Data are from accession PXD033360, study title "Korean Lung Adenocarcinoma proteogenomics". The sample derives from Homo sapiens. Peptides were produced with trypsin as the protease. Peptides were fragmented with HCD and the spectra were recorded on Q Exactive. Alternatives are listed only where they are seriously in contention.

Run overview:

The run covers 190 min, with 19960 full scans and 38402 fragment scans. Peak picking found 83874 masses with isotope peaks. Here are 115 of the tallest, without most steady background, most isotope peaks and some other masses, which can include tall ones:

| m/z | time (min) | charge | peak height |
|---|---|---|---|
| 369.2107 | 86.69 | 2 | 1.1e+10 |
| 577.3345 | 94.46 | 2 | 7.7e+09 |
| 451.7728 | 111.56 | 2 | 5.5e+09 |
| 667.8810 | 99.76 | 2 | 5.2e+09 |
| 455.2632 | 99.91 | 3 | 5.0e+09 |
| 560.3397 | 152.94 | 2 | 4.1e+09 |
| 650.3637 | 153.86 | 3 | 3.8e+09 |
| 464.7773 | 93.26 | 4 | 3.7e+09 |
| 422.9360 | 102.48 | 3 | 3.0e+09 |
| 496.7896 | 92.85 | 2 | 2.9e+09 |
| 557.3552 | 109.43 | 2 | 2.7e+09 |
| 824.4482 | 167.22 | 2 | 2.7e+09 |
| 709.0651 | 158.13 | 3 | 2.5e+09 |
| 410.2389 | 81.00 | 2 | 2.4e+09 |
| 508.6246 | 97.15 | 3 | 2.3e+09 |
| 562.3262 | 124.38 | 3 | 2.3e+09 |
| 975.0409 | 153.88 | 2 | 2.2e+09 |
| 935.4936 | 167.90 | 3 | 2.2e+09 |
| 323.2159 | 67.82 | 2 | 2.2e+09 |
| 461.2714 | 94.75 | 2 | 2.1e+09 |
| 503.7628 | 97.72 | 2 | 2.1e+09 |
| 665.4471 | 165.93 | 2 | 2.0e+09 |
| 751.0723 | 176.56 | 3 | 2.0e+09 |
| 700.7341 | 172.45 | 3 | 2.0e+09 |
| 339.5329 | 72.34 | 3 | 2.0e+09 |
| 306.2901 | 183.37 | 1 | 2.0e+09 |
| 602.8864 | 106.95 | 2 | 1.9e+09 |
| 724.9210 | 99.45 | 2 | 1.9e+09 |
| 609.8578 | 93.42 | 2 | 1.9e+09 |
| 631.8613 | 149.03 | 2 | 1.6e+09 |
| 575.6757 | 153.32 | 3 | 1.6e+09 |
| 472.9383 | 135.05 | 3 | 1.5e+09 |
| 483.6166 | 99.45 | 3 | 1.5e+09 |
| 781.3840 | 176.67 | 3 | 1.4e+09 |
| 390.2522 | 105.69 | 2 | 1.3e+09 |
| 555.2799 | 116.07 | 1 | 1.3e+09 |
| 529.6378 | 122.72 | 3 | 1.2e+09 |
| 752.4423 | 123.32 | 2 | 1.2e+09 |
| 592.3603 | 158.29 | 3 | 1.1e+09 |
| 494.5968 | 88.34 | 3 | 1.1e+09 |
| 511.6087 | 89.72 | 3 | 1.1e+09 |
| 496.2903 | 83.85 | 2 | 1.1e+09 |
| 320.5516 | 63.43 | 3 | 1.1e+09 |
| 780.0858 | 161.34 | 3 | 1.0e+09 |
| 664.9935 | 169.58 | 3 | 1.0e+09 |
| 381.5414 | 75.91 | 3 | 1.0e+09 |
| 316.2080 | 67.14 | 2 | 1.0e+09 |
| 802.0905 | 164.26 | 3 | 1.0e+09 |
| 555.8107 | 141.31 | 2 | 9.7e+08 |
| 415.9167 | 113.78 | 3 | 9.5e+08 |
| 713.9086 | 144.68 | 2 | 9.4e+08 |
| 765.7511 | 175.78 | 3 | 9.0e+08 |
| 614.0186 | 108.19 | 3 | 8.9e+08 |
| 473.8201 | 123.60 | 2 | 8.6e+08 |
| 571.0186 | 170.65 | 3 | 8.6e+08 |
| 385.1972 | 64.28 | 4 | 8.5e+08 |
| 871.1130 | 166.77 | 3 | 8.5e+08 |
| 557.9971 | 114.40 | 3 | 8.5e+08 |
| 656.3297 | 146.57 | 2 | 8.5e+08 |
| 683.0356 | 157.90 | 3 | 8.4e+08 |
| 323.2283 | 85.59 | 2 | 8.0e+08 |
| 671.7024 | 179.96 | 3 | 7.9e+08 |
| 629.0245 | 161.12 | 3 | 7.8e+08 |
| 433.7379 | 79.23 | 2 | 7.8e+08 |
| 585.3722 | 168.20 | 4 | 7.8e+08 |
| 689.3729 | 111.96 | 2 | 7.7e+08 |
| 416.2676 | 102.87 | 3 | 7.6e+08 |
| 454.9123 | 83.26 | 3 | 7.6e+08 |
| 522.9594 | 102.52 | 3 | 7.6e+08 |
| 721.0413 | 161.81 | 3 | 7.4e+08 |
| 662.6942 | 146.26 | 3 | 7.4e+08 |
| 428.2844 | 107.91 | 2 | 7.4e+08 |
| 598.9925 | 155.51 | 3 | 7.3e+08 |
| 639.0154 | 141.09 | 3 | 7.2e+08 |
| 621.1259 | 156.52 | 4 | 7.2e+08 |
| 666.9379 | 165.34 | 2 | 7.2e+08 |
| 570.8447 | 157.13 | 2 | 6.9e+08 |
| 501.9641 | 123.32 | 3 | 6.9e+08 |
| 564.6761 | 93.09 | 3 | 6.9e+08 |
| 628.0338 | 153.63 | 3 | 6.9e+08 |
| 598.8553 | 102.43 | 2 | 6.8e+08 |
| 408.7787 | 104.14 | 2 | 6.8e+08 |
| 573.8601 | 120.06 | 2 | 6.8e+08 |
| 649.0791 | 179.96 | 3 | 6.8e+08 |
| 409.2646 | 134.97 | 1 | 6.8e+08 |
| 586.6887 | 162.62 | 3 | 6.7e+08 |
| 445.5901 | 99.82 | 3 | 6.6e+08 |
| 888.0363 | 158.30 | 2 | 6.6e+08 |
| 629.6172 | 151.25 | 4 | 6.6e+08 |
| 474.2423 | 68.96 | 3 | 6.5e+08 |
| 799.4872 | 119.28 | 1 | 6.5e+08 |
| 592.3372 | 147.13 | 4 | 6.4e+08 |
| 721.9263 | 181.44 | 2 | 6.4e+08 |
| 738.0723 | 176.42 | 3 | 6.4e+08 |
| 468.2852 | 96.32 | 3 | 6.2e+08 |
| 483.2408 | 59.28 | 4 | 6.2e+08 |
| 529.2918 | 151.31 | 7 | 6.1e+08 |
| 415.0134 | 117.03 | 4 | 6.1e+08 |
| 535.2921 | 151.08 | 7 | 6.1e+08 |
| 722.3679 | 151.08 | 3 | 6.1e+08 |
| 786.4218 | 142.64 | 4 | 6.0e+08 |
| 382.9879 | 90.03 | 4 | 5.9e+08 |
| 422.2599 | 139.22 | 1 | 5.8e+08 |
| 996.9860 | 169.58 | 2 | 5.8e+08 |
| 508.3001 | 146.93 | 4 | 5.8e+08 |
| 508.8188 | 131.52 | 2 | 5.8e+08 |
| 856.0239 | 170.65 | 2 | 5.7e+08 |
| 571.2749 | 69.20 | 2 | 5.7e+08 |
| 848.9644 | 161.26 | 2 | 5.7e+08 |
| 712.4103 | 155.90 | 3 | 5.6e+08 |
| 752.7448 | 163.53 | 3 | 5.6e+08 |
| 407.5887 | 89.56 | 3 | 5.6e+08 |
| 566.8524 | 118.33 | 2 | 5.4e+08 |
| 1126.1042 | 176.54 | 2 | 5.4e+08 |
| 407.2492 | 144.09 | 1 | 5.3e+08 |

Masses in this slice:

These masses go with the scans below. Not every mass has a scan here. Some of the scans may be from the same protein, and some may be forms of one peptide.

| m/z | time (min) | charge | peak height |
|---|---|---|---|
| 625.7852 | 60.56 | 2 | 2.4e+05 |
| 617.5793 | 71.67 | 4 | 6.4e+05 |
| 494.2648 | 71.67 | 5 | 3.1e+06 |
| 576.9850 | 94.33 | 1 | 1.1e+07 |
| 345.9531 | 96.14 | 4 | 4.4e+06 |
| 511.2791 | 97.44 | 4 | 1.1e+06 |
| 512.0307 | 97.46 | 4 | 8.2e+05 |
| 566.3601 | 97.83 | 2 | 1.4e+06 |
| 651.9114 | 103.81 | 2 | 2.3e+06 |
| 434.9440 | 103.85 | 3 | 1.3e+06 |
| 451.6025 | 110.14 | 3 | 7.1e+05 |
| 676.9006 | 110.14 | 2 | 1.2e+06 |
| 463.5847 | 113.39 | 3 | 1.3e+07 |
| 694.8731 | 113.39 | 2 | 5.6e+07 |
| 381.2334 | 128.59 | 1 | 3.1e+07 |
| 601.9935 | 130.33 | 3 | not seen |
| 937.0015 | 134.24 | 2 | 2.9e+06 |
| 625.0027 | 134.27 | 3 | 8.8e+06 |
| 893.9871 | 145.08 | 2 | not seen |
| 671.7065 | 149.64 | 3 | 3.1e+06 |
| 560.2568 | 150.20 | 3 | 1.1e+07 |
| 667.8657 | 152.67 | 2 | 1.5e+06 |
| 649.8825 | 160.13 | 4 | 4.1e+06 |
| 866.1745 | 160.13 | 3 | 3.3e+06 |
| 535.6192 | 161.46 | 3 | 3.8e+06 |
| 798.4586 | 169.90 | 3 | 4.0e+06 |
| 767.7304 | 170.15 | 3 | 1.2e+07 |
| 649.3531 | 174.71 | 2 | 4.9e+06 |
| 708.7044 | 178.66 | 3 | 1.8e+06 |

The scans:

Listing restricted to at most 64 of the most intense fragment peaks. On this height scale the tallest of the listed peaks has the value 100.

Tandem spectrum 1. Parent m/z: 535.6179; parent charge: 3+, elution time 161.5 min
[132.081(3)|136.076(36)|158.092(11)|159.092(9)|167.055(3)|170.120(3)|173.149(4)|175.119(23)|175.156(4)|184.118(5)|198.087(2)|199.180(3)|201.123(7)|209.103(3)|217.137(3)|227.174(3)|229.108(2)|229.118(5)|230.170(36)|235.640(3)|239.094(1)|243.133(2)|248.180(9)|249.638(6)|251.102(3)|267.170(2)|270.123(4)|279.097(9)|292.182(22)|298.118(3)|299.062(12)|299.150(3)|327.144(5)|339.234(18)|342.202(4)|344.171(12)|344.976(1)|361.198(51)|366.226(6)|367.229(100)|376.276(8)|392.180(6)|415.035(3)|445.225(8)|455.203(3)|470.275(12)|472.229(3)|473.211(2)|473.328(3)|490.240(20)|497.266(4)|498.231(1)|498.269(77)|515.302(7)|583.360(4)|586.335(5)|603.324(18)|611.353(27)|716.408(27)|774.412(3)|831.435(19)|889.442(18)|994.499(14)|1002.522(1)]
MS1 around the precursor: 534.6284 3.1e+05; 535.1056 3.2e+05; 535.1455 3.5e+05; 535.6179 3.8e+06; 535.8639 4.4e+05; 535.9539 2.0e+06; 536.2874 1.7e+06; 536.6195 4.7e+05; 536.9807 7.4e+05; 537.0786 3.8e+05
Fragment matches: 367.229 b1, 498.269 b2, 361.198 y2, 230.170 whole tag, 136.076 immonium Y, 611.353 b3, 716.408 y5, 175.119 y1, 490.240 y3, 831.435 y6, 889.442 b5, 603.324 y4, 339.234 a1, 994.499 y7, 470.275 a2, 344.171 y2-NH3, 158.092 y1-NH3, 279.097 int YD, 159.092 immonium W, 445.225 b5++, 201.123 int DL-CO, 392.180 int IYD, 249.638 b2++, 229.118 int DL, 184.118 b1++, 342.202 int DLI, 583.360 a3, 251.102 int YD-CO, 472.229 y3-H2O, 227.174 int LI, 199.180 int LI-CO, 774.412 b4, 473.211 y3-NH3, 243.133 int IE, 1002.522 b6
Match: [+229.1629]-HMIYDLIEWR - secure
From: Dedicator of cytokinesis protein 1 (DOCK1, Q14185)

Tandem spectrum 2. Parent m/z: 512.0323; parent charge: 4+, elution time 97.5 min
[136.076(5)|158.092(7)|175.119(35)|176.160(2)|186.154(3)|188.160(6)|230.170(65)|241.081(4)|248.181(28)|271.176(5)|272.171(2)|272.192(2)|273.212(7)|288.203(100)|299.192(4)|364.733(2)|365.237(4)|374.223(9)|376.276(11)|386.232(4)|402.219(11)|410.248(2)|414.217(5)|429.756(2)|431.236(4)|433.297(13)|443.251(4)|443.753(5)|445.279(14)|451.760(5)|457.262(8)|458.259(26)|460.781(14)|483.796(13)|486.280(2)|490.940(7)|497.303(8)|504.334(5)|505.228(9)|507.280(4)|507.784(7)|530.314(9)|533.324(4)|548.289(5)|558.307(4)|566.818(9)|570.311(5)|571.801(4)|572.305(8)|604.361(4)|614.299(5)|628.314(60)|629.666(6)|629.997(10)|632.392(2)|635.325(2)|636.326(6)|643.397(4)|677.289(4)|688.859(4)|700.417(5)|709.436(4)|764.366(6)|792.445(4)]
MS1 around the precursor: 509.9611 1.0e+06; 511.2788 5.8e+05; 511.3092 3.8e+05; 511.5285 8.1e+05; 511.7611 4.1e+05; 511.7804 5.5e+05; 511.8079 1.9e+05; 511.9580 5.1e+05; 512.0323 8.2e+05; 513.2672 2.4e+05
Fragment matches: 230.170 whole tag, 175.119 y1, 572.305 b7++ M+1, 497.303 b2-NH3, 507.784 b6++ M+1, 158.092 y1-NH3, 636.326 b8++, 443.753 b5++ M+1, 700.417 y5, 570.311 y4-NH3, 507.280 b6++, 431.236 y3, 386.232 y6++, 571.801 b7++, 443.251 b5++
Match: [+229.1629]-RQLEEQEEALRQQR at M+3 - probable
From: Death-inducer obliterator 1 (DIDO1, Q9BTC0)

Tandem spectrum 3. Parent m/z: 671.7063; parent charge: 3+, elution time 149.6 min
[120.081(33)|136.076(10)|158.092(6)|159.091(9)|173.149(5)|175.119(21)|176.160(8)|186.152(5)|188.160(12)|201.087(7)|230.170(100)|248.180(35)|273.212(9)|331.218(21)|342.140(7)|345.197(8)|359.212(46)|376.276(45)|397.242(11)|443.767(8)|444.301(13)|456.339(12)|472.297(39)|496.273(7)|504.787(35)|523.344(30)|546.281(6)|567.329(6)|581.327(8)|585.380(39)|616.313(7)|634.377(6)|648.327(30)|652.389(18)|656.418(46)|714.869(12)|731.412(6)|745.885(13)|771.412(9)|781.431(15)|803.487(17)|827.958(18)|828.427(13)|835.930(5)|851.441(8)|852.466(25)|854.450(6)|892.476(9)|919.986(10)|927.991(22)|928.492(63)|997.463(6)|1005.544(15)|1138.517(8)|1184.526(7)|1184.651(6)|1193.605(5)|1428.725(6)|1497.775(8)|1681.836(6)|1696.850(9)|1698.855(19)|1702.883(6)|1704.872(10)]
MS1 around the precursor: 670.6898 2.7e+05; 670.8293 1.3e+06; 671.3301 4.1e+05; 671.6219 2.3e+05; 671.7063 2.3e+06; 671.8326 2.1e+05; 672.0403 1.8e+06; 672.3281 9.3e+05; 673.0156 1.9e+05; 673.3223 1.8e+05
Fragment matches: 230.170 whole tag, 656.418 b4, 359.212 b1, 376.276 y1, 472.297 b2, 585.380 b3, 504.787 y6++, 120.081 immonium F, 523.344 y2, 852.466 y5, 331.218 a1, 827.958 y12++, 652.389 y3, 803.487 b5, 1005.544 b7, 781.431 y4, 444.301 a2, 745.885 b11++, 714.869 y10++, 771.412 y11++, 581.327 b8++, 201.087 int AE, 496.273 y6-NH3++, 634.377 y3-H2O, 1428.725 y10, 1193.605 y8-NH3
Match: [+229.1629]-EIIAFSDRAEEFK[+229.1629] - secure
From: Peroxiredoxin-1 (PRDX1, Q06830)

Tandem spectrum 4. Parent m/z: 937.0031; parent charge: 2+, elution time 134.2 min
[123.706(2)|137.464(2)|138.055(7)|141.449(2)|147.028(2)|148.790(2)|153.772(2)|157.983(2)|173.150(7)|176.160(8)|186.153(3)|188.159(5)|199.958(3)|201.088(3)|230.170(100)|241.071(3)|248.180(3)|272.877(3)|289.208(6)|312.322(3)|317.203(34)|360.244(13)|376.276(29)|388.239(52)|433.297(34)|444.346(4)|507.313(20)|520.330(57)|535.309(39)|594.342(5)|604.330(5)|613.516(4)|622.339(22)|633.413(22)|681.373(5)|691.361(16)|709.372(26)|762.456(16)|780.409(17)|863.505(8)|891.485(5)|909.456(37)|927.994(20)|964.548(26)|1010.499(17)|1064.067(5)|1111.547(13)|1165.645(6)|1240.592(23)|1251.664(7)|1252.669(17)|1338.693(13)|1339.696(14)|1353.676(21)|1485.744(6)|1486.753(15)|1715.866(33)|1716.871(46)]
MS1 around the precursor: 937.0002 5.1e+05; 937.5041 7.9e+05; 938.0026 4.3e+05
Fragment matches: 230.170 whole tag, 520.330 y3, 388.239 b2, 535.309 b3, 909.456 b7, 317.203 b1, 433.297 y2, 376.276 y1, 709.372 b5, 964.548 y7, 1240.592 b10, 633.413 y4, 622.339 b4, 1353.676 b11, 507.313 a3, 927.994 prec-H2O++, 780.409 b6, 1010.499 b8, 762.456 y5, 691.361 b5-H2O, 1339.696 y11 M+1, 1338.693 y11, 360.244 a2, 1111.547 b9, 863.505 y6, 1251.664 y10, 289.208 a1, 604.330 b4-H2O, 594.342 a4, 681.373 a5, 201.088 int AE
Match: [+229.1629]-SAFSSAETTELSGK[+229.1629] - secure
From: Dehydrogenase/reductase SDR family member 1 (DHRS1, Q96LJ7)

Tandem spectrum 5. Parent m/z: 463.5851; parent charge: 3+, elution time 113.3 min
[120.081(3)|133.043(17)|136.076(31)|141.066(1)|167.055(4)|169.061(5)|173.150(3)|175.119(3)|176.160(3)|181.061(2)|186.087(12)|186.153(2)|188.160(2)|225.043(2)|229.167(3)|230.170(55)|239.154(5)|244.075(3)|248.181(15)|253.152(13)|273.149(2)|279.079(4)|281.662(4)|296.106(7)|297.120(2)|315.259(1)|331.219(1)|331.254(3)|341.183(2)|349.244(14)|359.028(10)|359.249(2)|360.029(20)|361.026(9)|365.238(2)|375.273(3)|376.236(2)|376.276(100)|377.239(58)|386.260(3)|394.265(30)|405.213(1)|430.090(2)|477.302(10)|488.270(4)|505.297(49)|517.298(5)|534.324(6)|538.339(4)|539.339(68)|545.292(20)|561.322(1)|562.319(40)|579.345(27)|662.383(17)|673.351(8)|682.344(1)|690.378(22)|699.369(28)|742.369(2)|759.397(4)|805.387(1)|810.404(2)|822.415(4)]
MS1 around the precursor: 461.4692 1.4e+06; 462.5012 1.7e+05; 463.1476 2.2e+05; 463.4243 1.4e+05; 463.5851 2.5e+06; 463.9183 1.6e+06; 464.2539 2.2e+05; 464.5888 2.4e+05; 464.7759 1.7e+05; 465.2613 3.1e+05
Fragment matches: 376.276 y1, 539.339 y2, 377.239 b1, 230.170 whole tag, 505.297 b2, 562.319 b3, 136.076 immonium Y, 699.369 y3, 690.378 b4, 545.292 b3-NH3, 133.043 immonium C(cam), 662.383 a4, 349.244 a1, 186.087 int QG, 477.302 a2, 673.351 b4-NH3, 534.324 a3, 488.270 b2-NH3, 120.081 immonium F, 359.249 y1-NH3, 810.404 y4-NH3, 682.344 y3-NH3
Match: [+229.1629]-FQGQC[+57.0215]YK[+229.1629] - secure
From: Versican core protein (VCAN, P13611)

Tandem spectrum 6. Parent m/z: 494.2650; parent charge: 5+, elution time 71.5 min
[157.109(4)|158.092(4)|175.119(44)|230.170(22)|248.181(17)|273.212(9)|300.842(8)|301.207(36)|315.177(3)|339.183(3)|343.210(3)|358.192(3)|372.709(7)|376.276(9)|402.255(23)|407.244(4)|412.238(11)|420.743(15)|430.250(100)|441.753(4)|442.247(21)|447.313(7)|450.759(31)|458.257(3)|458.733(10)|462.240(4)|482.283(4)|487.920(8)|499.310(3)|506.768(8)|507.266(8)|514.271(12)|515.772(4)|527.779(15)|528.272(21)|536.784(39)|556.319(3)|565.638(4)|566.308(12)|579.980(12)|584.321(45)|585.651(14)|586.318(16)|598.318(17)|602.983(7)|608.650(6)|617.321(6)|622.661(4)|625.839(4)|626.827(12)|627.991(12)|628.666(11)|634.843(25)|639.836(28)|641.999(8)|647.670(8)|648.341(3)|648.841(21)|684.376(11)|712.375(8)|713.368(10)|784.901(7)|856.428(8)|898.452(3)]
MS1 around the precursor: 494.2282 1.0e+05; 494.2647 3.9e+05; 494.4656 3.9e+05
Fragment matches: 430.250 b2, 584.321 b4, 175.119 y1, 536.784 y10++, 301.207 b1, 450.759 y8++, 639.836 b11-H2O++, 402.255 y3, 230.170 whole tag, 528.272 y10-NH3++, 648.841 b11++, 442.247 y8-NH3++, 598.318 b10++, 586.318 y11++, 527.779 y10-H2O++, 585.651 y17+++, 566.308 b4-H2O, 514.271 b8++, 628.666 y18+++, 412.238 b2-H2O, 713.368 b5, 273.212 a1, 712.375 y14-NH3++, 300.842 y8+++, 647.670 y19+++, 407.244 y7++, 157.109 y1-H2O, 441.753 y8-H2O++, 482.283 y4-NH3, 158.092 y1-NH3, 315.177 int GTR, 358.192 y10+++, 499.310 y4, 339.183 y9+++
Match: [+229.1629]-AEPGEGTRPATVGDSSARPARR - secure
From: Death-inducer obliterator 1 (DIDO1, Q9BTC0)

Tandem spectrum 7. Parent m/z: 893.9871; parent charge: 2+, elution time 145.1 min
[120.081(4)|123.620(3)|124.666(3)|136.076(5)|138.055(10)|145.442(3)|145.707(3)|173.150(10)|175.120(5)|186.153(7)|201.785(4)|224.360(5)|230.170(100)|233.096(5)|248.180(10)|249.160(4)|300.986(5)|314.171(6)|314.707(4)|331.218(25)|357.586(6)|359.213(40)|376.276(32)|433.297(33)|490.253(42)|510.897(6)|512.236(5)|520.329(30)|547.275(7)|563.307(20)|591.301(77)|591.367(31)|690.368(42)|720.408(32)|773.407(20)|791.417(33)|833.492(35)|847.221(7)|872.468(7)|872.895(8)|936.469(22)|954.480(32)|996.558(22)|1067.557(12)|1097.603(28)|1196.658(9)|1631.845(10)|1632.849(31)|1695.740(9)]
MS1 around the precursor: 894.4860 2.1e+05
Fragment matches: 230.170 whole tag, 591.301 b3, 690.368 b4, 490.253 b2, 359.213 b1, 833.492 y6, 433.297 y2, 791.417 b5, 376.276 y1, 954.480 b6, 720.408 y5, 591.367 y4, 520.329 y3, 1097.603 y8, 331.218 a1, 996.558 y7, 936.469 b6-H2O, 773.407 b5-H2O, 563.307 a3, 1067.557 b7, 314.171 int IEA, 136.076 immonium Y, 233.096 int MT
Match: [+229.1629]-EMTVTYIEASGK[+229.1629] - secure
From: Tartrate-resistant acid phosphatase type 5 (ACP5, P13686)

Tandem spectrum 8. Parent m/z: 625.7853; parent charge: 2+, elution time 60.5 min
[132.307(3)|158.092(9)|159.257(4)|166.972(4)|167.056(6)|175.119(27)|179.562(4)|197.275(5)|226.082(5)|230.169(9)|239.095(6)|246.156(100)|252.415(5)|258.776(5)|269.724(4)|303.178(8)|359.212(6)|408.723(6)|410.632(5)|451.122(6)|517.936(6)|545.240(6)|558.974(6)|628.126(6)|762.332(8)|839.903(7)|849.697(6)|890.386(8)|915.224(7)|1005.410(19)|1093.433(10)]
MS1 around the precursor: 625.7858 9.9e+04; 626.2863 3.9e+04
Fragment matches: 246.156 y2, 175.119 y1, 1005.410 b6, 230.169 whole tag, 158.092 y1-NH3, 762.332 b4, 890.386 b5, 359.212 b1
Match: [+229.1629]-EC[+57.0215]ENQDAR - secure
From: Versican core protein (VCAN, P13611)

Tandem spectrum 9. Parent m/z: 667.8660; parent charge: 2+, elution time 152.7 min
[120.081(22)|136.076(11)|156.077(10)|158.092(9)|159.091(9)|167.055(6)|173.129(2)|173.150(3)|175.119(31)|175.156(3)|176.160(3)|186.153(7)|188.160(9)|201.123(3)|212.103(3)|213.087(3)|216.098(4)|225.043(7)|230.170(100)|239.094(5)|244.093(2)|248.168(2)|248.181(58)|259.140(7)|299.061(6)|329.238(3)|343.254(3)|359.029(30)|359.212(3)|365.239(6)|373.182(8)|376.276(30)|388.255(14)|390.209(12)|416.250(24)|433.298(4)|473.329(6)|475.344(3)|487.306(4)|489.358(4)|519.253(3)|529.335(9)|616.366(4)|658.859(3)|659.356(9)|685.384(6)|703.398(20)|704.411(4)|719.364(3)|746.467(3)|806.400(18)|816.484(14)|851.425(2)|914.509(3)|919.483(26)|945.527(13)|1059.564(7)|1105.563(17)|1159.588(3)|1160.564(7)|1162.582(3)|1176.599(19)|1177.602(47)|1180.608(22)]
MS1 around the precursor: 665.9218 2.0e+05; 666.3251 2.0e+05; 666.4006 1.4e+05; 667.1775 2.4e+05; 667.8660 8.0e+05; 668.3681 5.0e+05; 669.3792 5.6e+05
Fragment matches: 230.170 whole tag, 175.119 y1, 919.483 y8, 416.250 b1, 703.398 b4, 806.400 y7, 816.484 b5, 388.255 a1, 945.527 b6, 390.209 y3, 529.335 b2, 159.091 immonium W, 659.356 prec-NH3++, 158.092 y1-NH3, 373.182 y3-NH3, 1059.564 b7, 259.140 y2-NH3, 685.384 b4-H2O, 616.366 b3, 719.364 y6, 519.253 y4, 658.859 prec-H2O++
Match: [+229.1629]-WLSSLENTR - secure
From: Myotubularin-related protein 10 (MTMR10, Q9NXD2)

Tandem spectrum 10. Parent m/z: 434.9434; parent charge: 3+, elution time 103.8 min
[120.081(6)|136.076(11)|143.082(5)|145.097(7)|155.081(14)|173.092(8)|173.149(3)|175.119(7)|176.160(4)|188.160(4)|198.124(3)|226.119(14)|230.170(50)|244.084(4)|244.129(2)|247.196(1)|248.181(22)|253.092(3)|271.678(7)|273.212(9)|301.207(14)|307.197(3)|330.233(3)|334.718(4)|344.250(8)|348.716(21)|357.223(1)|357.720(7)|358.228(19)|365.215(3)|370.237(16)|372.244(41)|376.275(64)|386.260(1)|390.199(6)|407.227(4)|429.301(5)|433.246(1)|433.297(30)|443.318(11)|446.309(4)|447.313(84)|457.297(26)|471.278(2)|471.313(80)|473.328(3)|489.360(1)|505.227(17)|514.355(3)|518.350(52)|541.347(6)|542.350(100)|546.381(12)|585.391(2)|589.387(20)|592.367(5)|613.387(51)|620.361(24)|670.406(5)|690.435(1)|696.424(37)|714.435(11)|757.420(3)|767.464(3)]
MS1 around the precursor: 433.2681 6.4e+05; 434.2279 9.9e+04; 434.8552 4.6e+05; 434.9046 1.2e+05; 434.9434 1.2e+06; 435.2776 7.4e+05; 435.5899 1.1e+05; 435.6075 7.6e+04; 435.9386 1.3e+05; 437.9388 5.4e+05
Fragment matches: 542.350 b4, 447.313 y2, 471.313 b3, 376.275 y1, 518.350 y3, 613.387 b5, 230.170 whole tag, 372.244 b2, 696.424 b6-H2O, 589.387 y4, 226.119 int AAT-H2O, 301.207 b1, 155.081 int AT-H2O, 714.435 b6, 443.318 a3, 273.212 a1, 344.250 a2, 173.092 int AT, 145.097 int AT-CO, 143.082 int AA, 429.301 y2-H2O, 514.355 a4, 767.464 b7-H2O, 585.391 a5, 244.129 int AAT, 690.435 y5
Match: [+229.1629]-AAVAATAAAK[+229.1629] - secure
From: Very-long-chain (3R)-3-hydroxyacyl-CoA dehydratase 2 (HACD2, Q6Y1H2)

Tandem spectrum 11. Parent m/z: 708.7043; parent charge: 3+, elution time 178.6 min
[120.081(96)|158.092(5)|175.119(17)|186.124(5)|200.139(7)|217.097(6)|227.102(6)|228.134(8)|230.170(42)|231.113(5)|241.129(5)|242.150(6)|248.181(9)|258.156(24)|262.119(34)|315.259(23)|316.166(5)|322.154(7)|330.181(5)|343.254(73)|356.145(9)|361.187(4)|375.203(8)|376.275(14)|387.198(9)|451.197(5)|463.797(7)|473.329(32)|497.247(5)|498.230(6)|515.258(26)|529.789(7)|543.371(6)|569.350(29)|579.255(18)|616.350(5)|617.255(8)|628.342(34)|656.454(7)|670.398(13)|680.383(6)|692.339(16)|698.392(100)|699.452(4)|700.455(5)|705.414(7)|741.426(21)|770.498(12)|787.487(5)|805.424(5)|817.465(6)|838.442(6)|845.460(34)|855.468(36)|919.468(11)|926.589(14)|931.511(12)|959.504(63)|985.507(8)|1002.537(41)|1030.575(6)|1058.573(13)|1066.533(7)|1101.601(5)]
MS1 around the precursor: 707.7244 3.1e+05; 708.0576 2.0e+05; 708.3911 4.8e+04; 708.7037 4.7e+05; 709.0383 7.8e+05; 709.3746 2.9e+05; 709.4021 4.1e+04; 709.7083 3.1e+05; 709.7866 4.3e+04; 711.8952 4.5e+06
Fragment matches: 698.392 b4, 120.081 immonium F, 343.254 b1, 959.504 b6, 230.170 whole tag, 1002.537 y8-CH4SO, 855.468 y7-CH4SO, 628.342 y5-CH4SO, 262.119 int FN, 845.460 b5, 569.350 b3, 515.258 y4-CH4SO, 258.156 y2-CH4SO, 315.259 a1, 741.426 y6-CH4SO, 579.255 y4, 175.119 y1, 692.339 y5, 1058.573 b7, 670.398 a4, 931.511 a6, 919.468 y7, 356.145 int PEE, 387.198 y3-CH4SO, 228.134 int NL, 375.203 int FNL, 617.255 int PEEFN, 200.139 int NL-CO, 322.154 y2, 1066.533 y8, 817.465 a5, 227.102 int PE, 217.097 y3-H2O++, 1030.575 a7, 680.383 b4-H2O, 242.150 int IQ, 158.092 y1-NH3, 1101.601 y9-CH4SO, 451.197 y3, 805.424 y6, 361.187 int FNV
Match: [+229.1629]-IPEEFNVFNLIQEM[+15.9949]R - secure
From: Tyrosine-protein phosphatase non-receptor type 12 (PTPN12, Q05209)

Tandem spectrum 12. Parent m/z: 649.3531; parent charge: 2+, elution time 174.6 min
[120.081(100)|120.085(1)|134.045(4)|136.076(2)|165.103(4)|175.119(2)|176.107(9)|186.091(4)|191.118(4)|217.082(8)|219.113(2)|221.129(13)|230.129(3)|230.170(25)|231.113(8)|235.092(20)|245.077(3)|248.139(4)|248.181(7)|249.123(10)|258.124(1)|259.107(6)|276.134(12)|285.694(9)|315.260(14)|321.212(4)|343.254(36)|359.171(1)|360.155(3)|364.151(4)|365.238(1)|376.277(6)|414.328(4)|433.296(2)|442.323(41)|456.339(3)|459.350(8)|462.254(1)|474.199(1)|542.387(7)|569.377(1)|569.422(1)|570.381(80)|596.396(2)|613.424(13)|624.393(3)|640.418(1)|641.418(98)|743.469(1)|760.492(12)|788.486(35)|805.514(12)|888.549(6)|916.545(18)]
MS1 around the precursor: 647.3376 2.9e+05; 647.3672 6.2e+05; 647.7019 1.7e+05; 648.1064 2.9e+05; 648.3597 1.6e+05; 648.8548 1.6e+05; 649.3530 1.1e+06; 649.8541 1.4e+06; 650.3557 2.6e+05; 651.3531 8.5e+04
Fragment matches: 120.081 immonium F, 641.418 b4, 570.381 b3, 442.323 b2, 343.254 b1, 788.486 b5, 230.170 whole tag, 235.092 y2, 916.545 b6, 315.260 a1, 221.129 int FT-CO, 613.424 a4, 760.492 a5, 276.134 int FQ, 249.123 int FT, 217.082 y2-H2O, 231.113 int FT-H2O, 542.387 a3, 888.549 a6, 134.045 y1, 414.328 a2, 364.151 y3-H2O, 248.139 int FQ-CO, 191.118 int AF-CO, 624.393 b4-NH3, 219.113 int AF
Match: [+229.1629]-LVQAFQFTD - secure
From: Peroxiredoxin-1 (PRDX1, Q06830)

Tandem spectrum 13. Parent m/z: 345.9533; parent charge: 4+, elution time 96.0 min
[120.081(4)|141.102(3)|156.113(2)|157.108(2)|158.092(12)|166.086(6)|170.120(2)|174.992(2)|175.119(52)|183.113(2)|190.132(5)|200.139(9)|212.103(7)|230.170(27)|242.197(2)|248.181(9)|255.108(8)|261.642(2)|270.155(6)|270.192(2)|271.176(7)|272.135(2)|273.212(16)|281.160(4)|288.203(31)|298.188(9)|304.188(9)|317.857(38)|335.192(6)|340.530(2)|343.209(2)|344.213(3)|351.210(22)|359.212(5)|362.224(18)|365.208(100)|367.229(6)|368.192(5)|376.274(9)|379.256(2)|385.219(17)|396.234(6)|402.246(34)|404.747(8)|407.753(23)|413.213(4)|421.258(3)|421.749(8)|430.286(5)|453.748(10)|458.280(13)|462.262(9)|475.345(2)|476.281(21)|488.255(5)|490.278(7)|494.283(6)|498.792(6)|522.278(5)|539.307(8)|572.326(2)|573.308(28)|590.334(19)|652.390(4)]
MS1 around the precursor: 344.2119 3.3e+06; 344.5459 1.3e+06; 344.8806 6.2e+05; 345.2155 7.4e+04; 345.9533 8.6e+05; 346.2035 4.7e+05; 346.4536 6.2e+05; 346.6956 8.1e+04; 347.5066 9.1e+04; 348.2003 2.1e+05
Fragment matches: 365.208 b4++, 175.119 y1, 402.246 y3, 288.203 y2, 573.308 b3, 230.170 whole tag, 385.219 y3-NH3, 458.280 b2, 158.092 y1-NH3, 453.748 y7-NH3++, 462.262 y7++, 539.307 y4, 404.747 y6++, 421.749 b5++, 490.278 b6++, 271.176 y2-NH3, 270.155 y4++, 396.234 y6-NH3++, 522.278 y4-NH3, 430.286 a2, 652.390 y5, 272.135 int DR, 270.192 y2-H2O, 157.108 y1-H2O, 261.642 y4-NH3++
Match: [+229.1629]-DIDRLHNLR - secure
From: Dedicator of cytokinesis protein 1 (DOCK1, Q14185)

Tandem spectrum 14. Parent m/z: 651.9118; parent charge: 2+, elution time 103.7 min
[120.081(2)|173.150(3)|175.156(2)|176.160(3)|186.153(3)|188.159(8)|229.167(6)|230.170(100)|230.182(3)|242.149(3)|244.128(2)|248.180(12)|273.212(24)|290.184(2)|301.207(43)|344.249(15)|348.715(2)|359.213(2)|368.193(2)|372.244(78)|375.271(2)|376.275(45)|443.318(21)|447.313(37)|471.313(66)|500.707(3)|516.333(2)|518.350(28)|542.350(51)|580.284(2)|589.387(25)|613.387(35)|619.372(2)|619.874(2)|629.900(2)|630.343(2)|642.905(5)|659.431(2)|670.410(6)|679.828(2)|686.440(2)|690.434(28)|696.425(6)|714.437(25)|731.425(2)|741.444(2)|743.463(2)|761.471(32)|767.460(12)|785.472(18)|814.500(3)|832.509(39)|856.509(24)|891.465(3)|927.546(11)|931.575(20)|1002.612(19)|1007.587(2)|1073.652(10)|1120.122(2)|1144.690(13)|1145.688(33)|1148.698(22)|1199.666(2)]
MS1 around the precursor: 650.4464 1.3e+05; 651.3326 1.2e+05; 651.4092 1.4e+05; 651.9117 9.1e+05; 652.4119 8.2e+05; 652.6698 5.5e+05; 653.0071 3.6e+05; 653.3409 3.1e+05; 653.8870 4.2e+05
The same neutral mass as scan 10, at another charge and at about the same time. Shared peaks include scan 10's b4, b5, b6, y1, y2, y3, y4 and y5.
Fragment matches: 230.170 whole tag, 372.244 b2, 471.313 b3, 542.350 b4, 376.275 y1, 301.207 b1, 832.509 y7, 447.313 y2, 613.387 b5, 761.471 y6, 690.434 y5, 518.350 y3, 714.437 b6, 589.387 y4, 856.509 b8, 273.212 a1, 443.318 a3, 931.575 y8, 1002.612 y9, 785.472 b7, 344.249 a2, 767.460 b7-H2O, 927.546 b9, 696.425 b6-H2O, 642.905 prec-H2O++, 814.500 y7-H2O, 242.149 int AVA, 743.463 y6-H2O, 244.128 int AAT, 686.440 a6
Match: [+229.1629]-AAVAATAAAK[+229.1629] - secure
From: Very-long-chain (3R)-3-hydroxyacyl-CoA dehydratase 2 (HACD2, Q6Y1H2)

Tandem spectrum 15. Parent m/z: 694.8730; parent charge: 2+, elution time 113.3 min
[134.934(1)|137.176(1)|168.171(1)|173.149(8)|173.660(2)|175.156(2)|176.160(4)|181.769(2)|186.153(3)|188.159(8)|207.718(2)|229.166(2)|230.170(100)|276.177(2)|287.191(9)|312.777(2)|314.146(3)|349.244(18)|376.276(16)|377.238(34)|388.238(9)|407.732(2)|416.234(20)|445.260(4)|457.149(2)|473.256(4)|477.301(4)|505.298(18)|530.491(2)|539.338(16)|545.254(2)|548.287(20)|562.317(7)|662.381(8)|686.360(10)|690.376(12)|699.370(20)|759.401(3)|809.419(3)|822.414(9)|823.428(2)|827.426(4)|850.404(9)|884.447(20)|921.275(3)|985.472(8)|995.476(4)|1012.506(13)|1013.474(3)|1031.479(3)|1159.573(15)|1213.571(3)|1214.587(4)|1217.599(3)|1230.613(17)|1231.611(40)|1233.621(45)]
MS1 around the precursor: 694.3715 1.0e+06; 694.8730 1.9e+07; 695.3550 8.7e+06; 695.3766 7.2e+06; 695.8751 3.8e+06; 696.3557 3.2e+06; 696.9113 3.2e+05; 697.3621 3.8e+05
Same neutral mass as scan 5, at another charge and at about the same time. Shared peaks include scan 5's b1, b2, b3, b4, y1, y2 and y3.
Fragment matches: 230.170 whole tag, 377.238 b1, 699.370 y3, 884.447 y5, 349.244 a1, 505.298 b2, 376.276 y1, 539.338 y2, 1012.506 y6, 690.376 b4, 686.360 prec-NH3++, 850.404 b5, 822.414 a5, 662.381 a4, 985.472 a6, 562.317 b3, 477.301 a2, 827.426 y4, 1013.474 b6, 809.419 y4-H2O, 314.146 int QGQ
Match: [+229.1629]-FQGQC[+57.0215]YK[+229.1629] - secure
From: Versican core protein (VCAN, P13611)

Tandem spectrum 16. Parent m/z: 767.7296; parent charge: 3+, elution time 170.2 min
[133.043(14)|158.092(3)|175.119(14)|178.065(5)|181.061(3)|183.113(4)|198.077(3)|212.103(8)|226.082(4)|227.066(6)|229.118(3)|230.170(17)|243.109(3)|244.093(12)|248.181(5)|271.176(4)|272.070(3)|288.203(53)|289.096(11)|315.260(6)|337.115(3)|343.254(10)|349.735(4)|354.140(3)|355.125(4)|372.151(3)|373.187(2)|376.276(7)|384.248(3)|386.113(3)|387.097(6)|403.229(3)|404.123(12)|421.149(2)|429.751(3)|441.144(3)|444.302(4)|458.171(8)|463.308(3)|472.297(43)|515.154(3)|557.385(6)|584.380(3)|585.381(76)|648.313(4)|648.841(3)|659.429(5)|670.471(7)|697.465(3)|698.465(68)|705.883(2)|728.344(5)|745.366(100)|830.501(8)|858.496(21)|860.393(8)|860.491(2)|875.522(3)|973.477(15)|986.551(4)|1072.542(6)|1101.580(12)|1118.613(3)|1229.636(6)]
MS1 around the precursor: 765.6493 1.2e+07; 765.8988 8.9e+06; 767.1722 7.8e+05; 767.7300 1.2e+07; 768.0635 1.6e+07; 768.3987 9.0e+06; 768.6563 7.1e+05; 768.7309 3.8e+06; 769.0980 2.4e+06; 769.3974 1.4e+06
Fragment matches: 745.366 y6, 585.381 b3, 698.465 b4, 288.203 y2, 472.297 b2, 858.496 b5, 230.170 whole tag, 973.477 y8, 133.043 immonium C(cam), 175.119 y1, 1101.580 b7, 404.123 int C[+57.0215]QD, 244.093 int QD, 289.096 int C[+57.0215]Q, 343.254 b1, 830.501 a5, 860.393 y7, 458.171 int DPNM, 212.103 int PN, 670.471 a4, 1229.636 b8, 315.260 a1, 1072.542 y9, 557.385 a3, 728.344 y6-NH3, 648.313 y5, 986.551 b6, 271.176 y2-NH3, 444.302 a2, 403.229 y3, 372.151 int QDQ, 158.092 y1-NH3, 229.118 int LD, 373.187 y6++
Match: [+229.1629]-IELLC[+57.0215]QDQVLDPNMDLR - secure
From: WD repeat-containing protein 48 (WDR48, Q8TAF3)

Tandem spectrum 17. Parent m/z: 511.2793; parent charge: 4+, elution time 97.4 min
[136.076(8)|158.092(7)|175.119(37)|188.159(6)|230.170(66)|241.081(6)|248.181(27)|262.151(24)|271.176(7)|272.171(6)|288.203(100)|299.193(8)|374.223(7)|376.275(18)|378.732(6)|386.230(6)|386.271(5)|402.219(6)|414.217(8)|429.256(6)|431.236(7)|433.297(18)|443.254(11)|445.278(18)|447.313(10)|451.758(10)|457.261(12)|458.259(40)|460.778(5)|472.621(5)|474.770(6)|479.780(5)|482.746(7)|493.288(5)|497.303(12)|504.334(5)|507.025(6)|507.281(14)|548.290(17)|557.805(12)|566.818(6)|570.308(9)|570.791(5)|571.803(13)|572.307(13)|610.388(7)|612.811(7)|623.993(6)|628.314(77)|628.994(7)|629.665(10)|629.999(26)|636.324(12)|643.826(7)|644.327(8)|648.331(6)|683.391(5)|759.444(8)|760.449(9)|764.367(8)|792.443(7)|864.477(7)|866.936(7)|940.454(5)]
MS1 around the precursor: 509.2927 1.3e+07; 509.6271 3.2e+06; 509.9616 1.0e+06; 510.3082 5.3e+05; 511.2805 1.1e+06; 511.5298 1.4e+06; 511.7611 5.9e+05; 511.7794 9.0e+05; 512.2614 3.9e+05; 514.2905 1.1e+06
Fragment matches: 230.170 whole tag, 175.119 y1, 507.281 b6++, 572.307 b7++ M+1, 571.803 b7++, 497.303 b2-NH3, 636.324 b8++, 443.254 b5++, 570.308 y4-NH3, 644.327 y10++ M+1, 158.092 y1-NH3, 643.826 y10++, 431.236 y3, 610.388 b3-NH3, 507.025 prec-NH3++++, 386.230 y6++, 378.732 b4++, 386.271 b1, 683.391 y5-NH3, 570.791 y9-NH3++
Match: [+229.1629]-RQLEEQEEALRQQR - secure
From: Death-inducer obliterator 1 (DIDO1, Q9BTC0)

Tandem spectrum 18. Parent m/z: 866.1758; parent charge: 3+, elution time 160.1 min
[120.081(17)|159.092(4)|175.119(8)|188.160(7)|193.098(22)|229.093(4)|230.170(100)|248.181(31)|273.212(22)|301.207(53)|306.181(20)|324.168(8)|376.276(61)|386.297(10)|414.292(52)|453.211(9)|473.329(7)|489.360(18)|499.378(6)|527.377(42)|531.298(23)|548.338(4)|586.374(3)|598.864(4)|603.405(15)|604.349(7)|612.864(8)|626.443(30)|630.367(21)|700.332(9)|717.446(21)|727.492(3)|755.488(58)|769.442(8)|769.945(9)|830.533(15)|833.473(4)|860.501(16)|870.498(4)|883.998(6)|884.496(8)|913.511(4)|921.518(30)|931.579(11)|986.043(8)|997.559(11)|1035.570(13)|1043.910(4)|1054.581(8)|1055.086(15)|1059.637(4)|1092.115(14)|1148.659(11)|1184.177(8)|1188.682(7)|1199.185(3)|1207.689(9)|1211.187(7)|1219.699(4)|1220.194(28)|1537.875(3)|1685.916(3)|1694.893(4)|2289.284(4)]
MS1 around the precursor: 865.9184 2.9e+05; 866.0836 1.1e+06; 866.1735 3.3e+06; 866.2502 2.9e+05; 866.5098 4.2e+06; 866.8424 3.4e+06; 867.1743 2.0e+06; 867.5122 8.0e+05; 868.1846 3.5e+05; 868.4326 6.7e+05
Fragment matches: 230.170 whole tag, 376.276 y1, 755.488 b5, 301.207 b1, 414.292 b2, 527.377 b3, 921.518 y14++, 626.443 b4, 273.212 a1, 630.367 y9++, 717.446 y4, 489.360 y2, 860.501 prec-NH3+++, 603.405 y3, 830.533 y5, 1055.086 b17++ M+1, 1092.115 y17++, 1035.570 y16++, 997.559 b16++, 931.579 y6, 1148.659 y18++, 386.297 a2, 769.945 b12++ M+1, 1207.689 b9-NH3, 612.864 b9++, 769.442 b12++, 1054.581 b17++, 884.496 b14++ M+1, 986.043 y15++, 604.349 b9-NH3++, 1188.682 y8, 883.998 b14++, 499.378 a3, 229.093 int NN, 1059.637 y7, 548.338 b8++, 833.473 b13++, 1537.875 b12, 586.374 y3-NH3, 727.492 a5
Match: [+229.1629]-ALIVEPSRELAEQTLNNIK[+229.1629] - secure
From: ATP-dependent RNA helicase DDX1 (DDX1, Q92499)

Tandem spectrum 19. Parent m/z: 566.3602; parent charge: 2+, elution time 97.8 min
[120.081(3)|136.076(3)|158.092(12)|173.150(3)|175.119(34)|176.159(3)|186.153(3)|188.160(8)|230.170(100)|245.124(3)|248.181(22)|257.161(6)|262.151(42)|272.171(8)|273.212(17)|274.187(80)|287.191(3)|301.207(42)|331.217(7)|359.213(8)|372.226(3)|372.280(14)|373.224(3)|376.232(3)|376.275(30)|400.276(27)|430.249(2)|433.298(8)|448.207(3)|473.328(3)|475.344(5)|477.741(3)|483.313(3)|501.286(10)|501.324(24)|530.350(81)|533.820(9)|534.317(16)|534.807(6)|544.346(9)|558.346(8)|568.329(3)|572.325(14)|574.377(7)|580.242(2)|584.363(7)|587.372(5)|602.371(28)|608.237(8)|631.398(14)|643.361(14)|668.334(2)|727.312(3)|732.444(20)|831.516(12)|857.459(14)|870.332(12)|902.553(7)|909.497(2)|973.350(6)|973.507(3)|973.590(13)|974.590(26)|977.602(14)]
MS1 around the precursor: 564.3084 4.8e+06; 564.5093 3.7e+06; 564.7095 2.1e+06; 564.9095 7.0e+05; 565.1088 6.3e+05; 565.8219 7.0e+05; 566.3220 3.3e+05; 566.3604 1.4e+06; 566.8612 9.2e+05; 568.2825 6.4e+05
Fragment matches: 230.170 whole tag, 530.350 y3, 301.207 b1, 376.275 y1, 602.371 b4, 400.276 b2, 501.324 b3, 732.444 y5, 273.212 a1, 631.398 y4, 372.280 a2, 831.516 y6, 433.298 y2, 584.363 b4-H2O, 574.377 a4, 473.328 a3, 483.313 b3-H2O
Match: [+229.1629]-AVTTPGK[+229.1629] - secure
From: Nucleolin (NCL, P19338)

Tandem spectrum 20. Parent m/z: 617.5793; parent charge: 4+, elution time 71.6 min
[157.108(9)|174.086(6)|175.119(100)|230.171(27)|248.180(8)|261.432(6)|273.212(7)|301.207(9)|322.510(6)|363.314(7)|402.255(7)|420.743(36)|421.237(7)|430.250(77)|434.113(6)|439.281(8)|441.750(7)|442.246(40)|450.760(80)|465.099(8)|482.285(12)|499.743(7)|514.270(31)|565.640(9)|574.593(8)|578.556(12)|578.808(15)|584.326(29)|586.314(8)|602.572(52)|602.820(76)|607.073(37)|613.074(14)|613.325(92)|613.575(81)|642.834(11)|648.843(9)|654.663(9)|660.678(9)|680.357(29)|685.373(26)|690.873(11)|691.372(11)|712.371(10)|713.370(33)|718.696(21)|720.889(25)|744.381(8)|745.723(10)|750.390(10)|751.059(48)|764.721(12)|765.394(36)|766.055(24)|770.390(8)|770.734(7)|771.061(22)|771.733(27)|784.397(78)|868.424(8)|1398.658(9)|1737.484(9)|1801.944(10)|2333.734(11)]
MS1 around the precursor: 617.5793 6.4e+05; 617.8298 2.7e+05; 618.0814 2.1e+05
Same neutral mass as scan 6, at another charge and at about the same time. Shared peaks include scan 6's b4, b5, b8++, b11++, y1, y3, y8++ and y11++.
Fragment matches: 175.119 y1, 613.325 prec-NH3++++, 613.575 prec-NH3++++ M+1, 450.760 y8++, 784.397 b14++, 430.250 b2, 442.246 y8-NH3++, 713.370 b5, 514.270 b8++, 584.326 b4, 230.171 whole tag, 685.373 a5, 720.889 y14++, 613.074 prec-H2O++++, 482.285 y4-NH3, 712.371 y14-NH3++, 648.843 b11++, 301.207 b1, 157.108 y1-H2O, 586.314 y11++, 770.390 b6, 402.255 y3, 441.750 y8-H2O++, 273.212 a1
Match: [+229.1629]-AEPGEGTRPATVGDSSARPARR - probable
From: Death-inducer obliterator 1 (DIDO1, Q9BTC0)

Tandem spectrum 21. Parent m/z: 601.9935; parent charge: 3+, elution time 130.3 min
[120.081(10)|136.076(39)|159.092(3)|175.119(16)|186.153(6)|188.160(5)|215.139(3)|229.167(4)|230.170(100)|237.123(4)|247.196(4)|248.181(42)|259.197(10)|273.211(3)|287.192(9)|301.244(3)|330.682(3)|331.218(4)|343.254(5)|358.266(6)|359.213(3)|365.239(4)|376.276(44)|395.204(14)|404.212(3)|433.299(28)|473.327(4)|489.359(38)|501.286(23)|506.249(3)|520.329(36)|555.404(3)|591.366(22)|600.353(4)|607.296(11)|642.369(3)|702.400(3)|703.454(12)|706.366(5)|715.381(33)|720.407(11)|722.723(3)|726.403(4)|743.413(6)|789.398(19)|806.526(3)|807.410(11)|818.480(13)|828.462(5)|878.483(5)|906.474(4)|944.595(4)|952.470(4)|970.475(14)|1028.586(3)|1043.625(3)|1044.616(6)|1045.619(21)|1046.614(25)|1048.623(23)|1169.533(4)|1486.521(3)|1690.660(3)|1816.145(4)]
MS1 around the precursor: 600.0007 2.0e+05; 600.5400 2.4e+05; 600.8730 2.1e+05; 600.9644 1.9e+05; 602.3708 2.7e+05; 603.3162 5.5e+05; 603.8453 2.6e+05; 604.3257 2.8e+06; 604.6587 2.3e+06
Fragment matches: 230.170 whole tag, 376.276 y1, 136.076 immonium Y, 520.329 y3, 433.299 y2, 591.366 y4, 789.398 b5-H2O, 970.475 b6, 720.407 y5, 807.410 b5, 607.296 b3, 358.266 y1-H2O, 743.413 b5-CH4SO, 706.366 b4, 952.470 b6-H2O, 331.218 a1, 906.474 b6-CH4SO, 506.249 b2, 702.400 y5-H2O, 642.369 b4-CH4SO, 359.213 b1
Match: [+229.1629]-EM[+15.9949]TVTYIEASGK[+229.1629] at M+1 - secure
From: Tartrate-resistant acid phosphatase type 5 (ACP5, P13686)

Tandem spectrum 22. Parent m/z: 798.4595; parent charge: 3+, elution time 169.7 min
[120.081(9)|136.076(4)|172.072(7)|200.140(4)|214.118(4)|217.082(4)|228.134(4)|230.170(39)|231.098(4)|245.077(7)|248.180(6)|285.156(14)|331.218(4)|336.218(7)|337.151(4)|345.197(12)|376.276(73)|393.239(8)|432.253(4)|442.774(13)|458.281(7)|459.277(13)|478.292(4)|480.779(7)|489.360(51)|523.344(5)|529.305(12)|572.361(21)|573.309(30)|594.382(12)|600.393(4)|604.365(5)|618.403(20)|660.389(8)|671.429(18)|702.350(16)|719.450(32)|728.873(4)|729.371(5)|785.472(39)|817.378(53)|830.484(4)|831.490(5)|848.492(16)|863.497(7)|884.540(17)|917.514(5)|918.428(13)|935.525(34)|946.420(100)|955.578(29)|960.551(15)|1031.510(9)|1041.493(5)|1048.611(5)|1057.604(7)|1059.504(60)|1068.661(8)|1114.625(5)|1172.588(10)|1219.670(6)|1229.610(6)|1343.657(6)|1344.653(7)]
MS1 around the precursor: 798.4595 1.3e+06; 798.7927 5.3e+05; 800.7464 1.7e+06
Fragment matches: 376.276 y1, 785.472 b5, 230.170 whole tag, 955.578 b7, 572.361 b3, 671.429 b4, 884.540 b6, 960.551 y6-CH4SO, 285.156 int NVA, 459.277 b2, 594.382 y3, 120.081 immonium F, 1068.661 b8, 863.497 y5-CH4SO, 1057.604 y7-CH4SO, 1114.625 y8-CH4SO, 523.344 y2, 331.218 b1
Match: [+229.1629]-TQLVNVAIFGPPWM[+15.9949]AFK[+229.1629] - probable
From: Cell surface glycoprotein MUC18 (MCAM, P43121)

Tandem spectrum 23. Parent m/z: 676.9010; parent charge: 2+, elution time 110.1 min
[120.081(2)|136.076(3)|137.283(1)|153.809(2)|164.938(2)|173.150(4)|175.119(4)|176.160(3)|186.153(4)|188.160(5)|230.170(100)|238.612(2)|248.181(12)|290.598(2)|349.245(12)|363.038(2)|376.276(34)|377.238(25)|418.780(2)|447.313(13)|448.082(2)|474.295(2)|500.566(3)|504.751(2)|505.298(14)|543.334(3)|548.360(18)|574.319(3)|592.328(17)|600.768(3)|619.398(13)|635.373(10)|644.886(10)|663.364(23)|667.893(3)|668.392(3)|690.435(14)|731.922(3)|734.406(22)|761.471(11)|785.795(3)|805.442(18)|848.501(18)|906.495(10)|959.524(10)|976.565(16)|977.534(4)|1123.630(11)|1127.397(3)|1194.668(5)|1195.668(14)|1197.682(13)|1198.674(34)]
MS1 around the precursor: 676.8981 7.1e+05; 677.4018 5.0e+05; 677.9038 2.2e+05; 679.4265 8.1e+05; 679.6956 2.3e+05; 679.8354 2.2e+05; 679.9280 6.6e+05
Fragment matches: 230.170 whole tag, 376.276 y1, 377.238 b1, 663.364 b4, 734.406 b5, 548.360 y3, 805.442 b6, 848.501 y7, 592.328 b3, 976.565 y8, 690.435 y5, 505.298 b2, 619.398 y4, 447.313 y2, 349.245 a1, 761.471 y6, 959.524 b8-H2O, 906.495 b7, 635.373 a4, 977.534 b8, 668.392 prec-NH3++, 574.319 b3-H2O, 667.893 prec-H2O++, 120.081 immonium F
Match: [+229.1629]-FQSAAATAK[+229.1629] - secure
From: Splicing regulator ARVCF (ARVCF, O00192)

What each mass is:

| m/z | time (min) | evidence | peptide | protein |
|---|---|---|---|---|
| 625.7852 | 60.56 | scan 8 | [+229.1629]-EC[+57.0215]ENQDAR | VCAN |
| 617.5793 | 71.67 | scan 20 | [+229.1629]-AEPGEGTRPATVGDSSARPARR | DIDO1 |
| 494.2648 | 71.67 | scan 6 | [+229.1629]-AEPGEGTRPATVGDSSARPARR | DIDO1 |
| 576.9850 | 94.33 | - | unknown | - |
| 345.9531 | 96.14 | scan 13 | [+229.1629]-DIDRLHNLR | DOCK1 |
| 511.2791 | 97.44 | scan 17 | [+229.1629]-RQLEEQEEALRQQR | DIDO1 |
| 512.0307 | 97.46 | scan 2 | [+229.1629]-RQLEEQEEALRQQR at M+3 | DIDO1 |
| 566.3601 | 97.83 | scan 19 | [+229.1629]-AVTTPGK[+229.1629] | NCL |
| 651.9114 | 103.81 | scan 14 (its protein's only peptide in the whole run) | [+229.1629]-AAVAATAAAK[+229.1629] | HACD2 (rests on one peptide) |
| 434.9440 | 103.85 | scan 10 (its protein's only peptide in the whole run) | [+229.1629]-AAVAATAAAK[+229.1629] | HACD2 (rests on one peptide) |
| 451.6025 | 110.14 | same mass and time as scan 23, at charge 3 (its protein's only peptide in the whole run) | [+229.1629]-FQSAAATAK[+229.1629] | ARVCF (rests on one peptide) |
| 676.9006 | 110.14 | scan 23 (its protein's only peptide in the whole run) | [+229.1629]-FQSAAATAK[+229.1629] | ARVCF (rests on one peptide) |
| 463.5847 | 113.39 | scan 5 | [+229.1629]-FQGQC[+57.0215]YK[+229.1629] | VCAN |
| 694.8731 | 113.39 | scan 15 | [+229.1629]-FQGQC[+57.0215]YK[+229.1629] | VCAN |
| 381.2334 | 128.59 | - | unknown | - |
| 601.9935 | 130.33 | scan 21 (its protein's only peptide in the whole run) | [+229.1629]-EM[+15.9949]TVTYIEASGK[+229.1629] at M+1 | ACP5 (rests on one peptide) |
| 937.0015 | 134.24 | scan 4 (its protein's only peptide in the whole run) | [+229.1629]-SAFSSAETTELSGK[+229.1629] | DHRS1 (rests on one peptide) |
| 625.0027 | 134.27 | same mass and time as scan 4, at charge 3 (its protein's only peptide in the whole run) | [+229.1629]-SAFSSAETTELSGK[+229.1629] | DHRS1 (rests on one peptide) |
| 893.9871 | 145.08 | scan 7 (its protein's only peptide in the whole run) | [+229.1629]-EMTVTYIEASGK[+229.1629] | ACP5 (rests on one peptide) |
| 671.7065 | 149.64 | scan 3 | [+229.1629]-EIIAFSDRAEEFK[+229.1629] | PRDX1 |
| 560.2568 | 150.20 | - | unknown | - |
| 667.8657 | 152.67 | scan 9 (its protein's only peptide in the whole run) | [+229.1629]-WLSSLENTR | MTMR10 (rests on one peptide) |
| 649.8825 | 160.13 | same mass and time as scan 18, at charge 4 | [+229.1629]-ALIVEPSRELAEQTLNNIK[+229.1629] | DDX1 |
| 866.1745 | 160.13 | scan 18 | [+229.1629]-ALIVEPSRELAEQTLNNIK[+229.1629] | DDX1 |
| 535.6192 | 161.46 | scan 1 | [+229.1629]-HMIYDLIEWR | DOCK1 |
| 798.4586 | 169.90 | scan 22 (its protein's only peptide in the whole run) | [+229.1629]-TQLVNVAIFGPPWM[+15.9949]AFK[+229.1629] | MCAM (rests on one peptide) |
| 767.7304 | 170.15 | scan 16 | [+229.1629]-IELLC[+57.0215]QDQVLDPNMDLR | WDR48 |
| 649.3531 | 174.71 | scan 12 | [+229.1629]-LVQAFQFTD | PRDX1 |
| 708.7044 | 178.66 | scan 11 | [+229.1629]-IPEEFNVFNLIQEM[+15.9949]R | PTPN12 |

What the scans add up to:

- Scans 1 and 13: 2 peptides of Dedicator of cytokinesis protein 1 (DOCK1, Q14185). These scans cover residues 120-129 and 271-279 of its 1865 residues.
- Scans 2, 6, 17 and 20: 2 peptides of Death-inducer obliterator 1 (DIDO1, Q9BTC0). These scans cover residues 1491-1504 and 1636-1657 of its 2240 residues.
- Scans 3 and 12: 2 peptides of Peroxiredoxin-1 (PRDX1, Q06830). These scans cover residues 55-67 and 159-167 of its 199 residues.
- Scans 5, 8 and 15: 2 peptides of Versican core protein (VCAN, P13611). These scans cover residues 269-276 and 3176-3182 of its 3396 residues.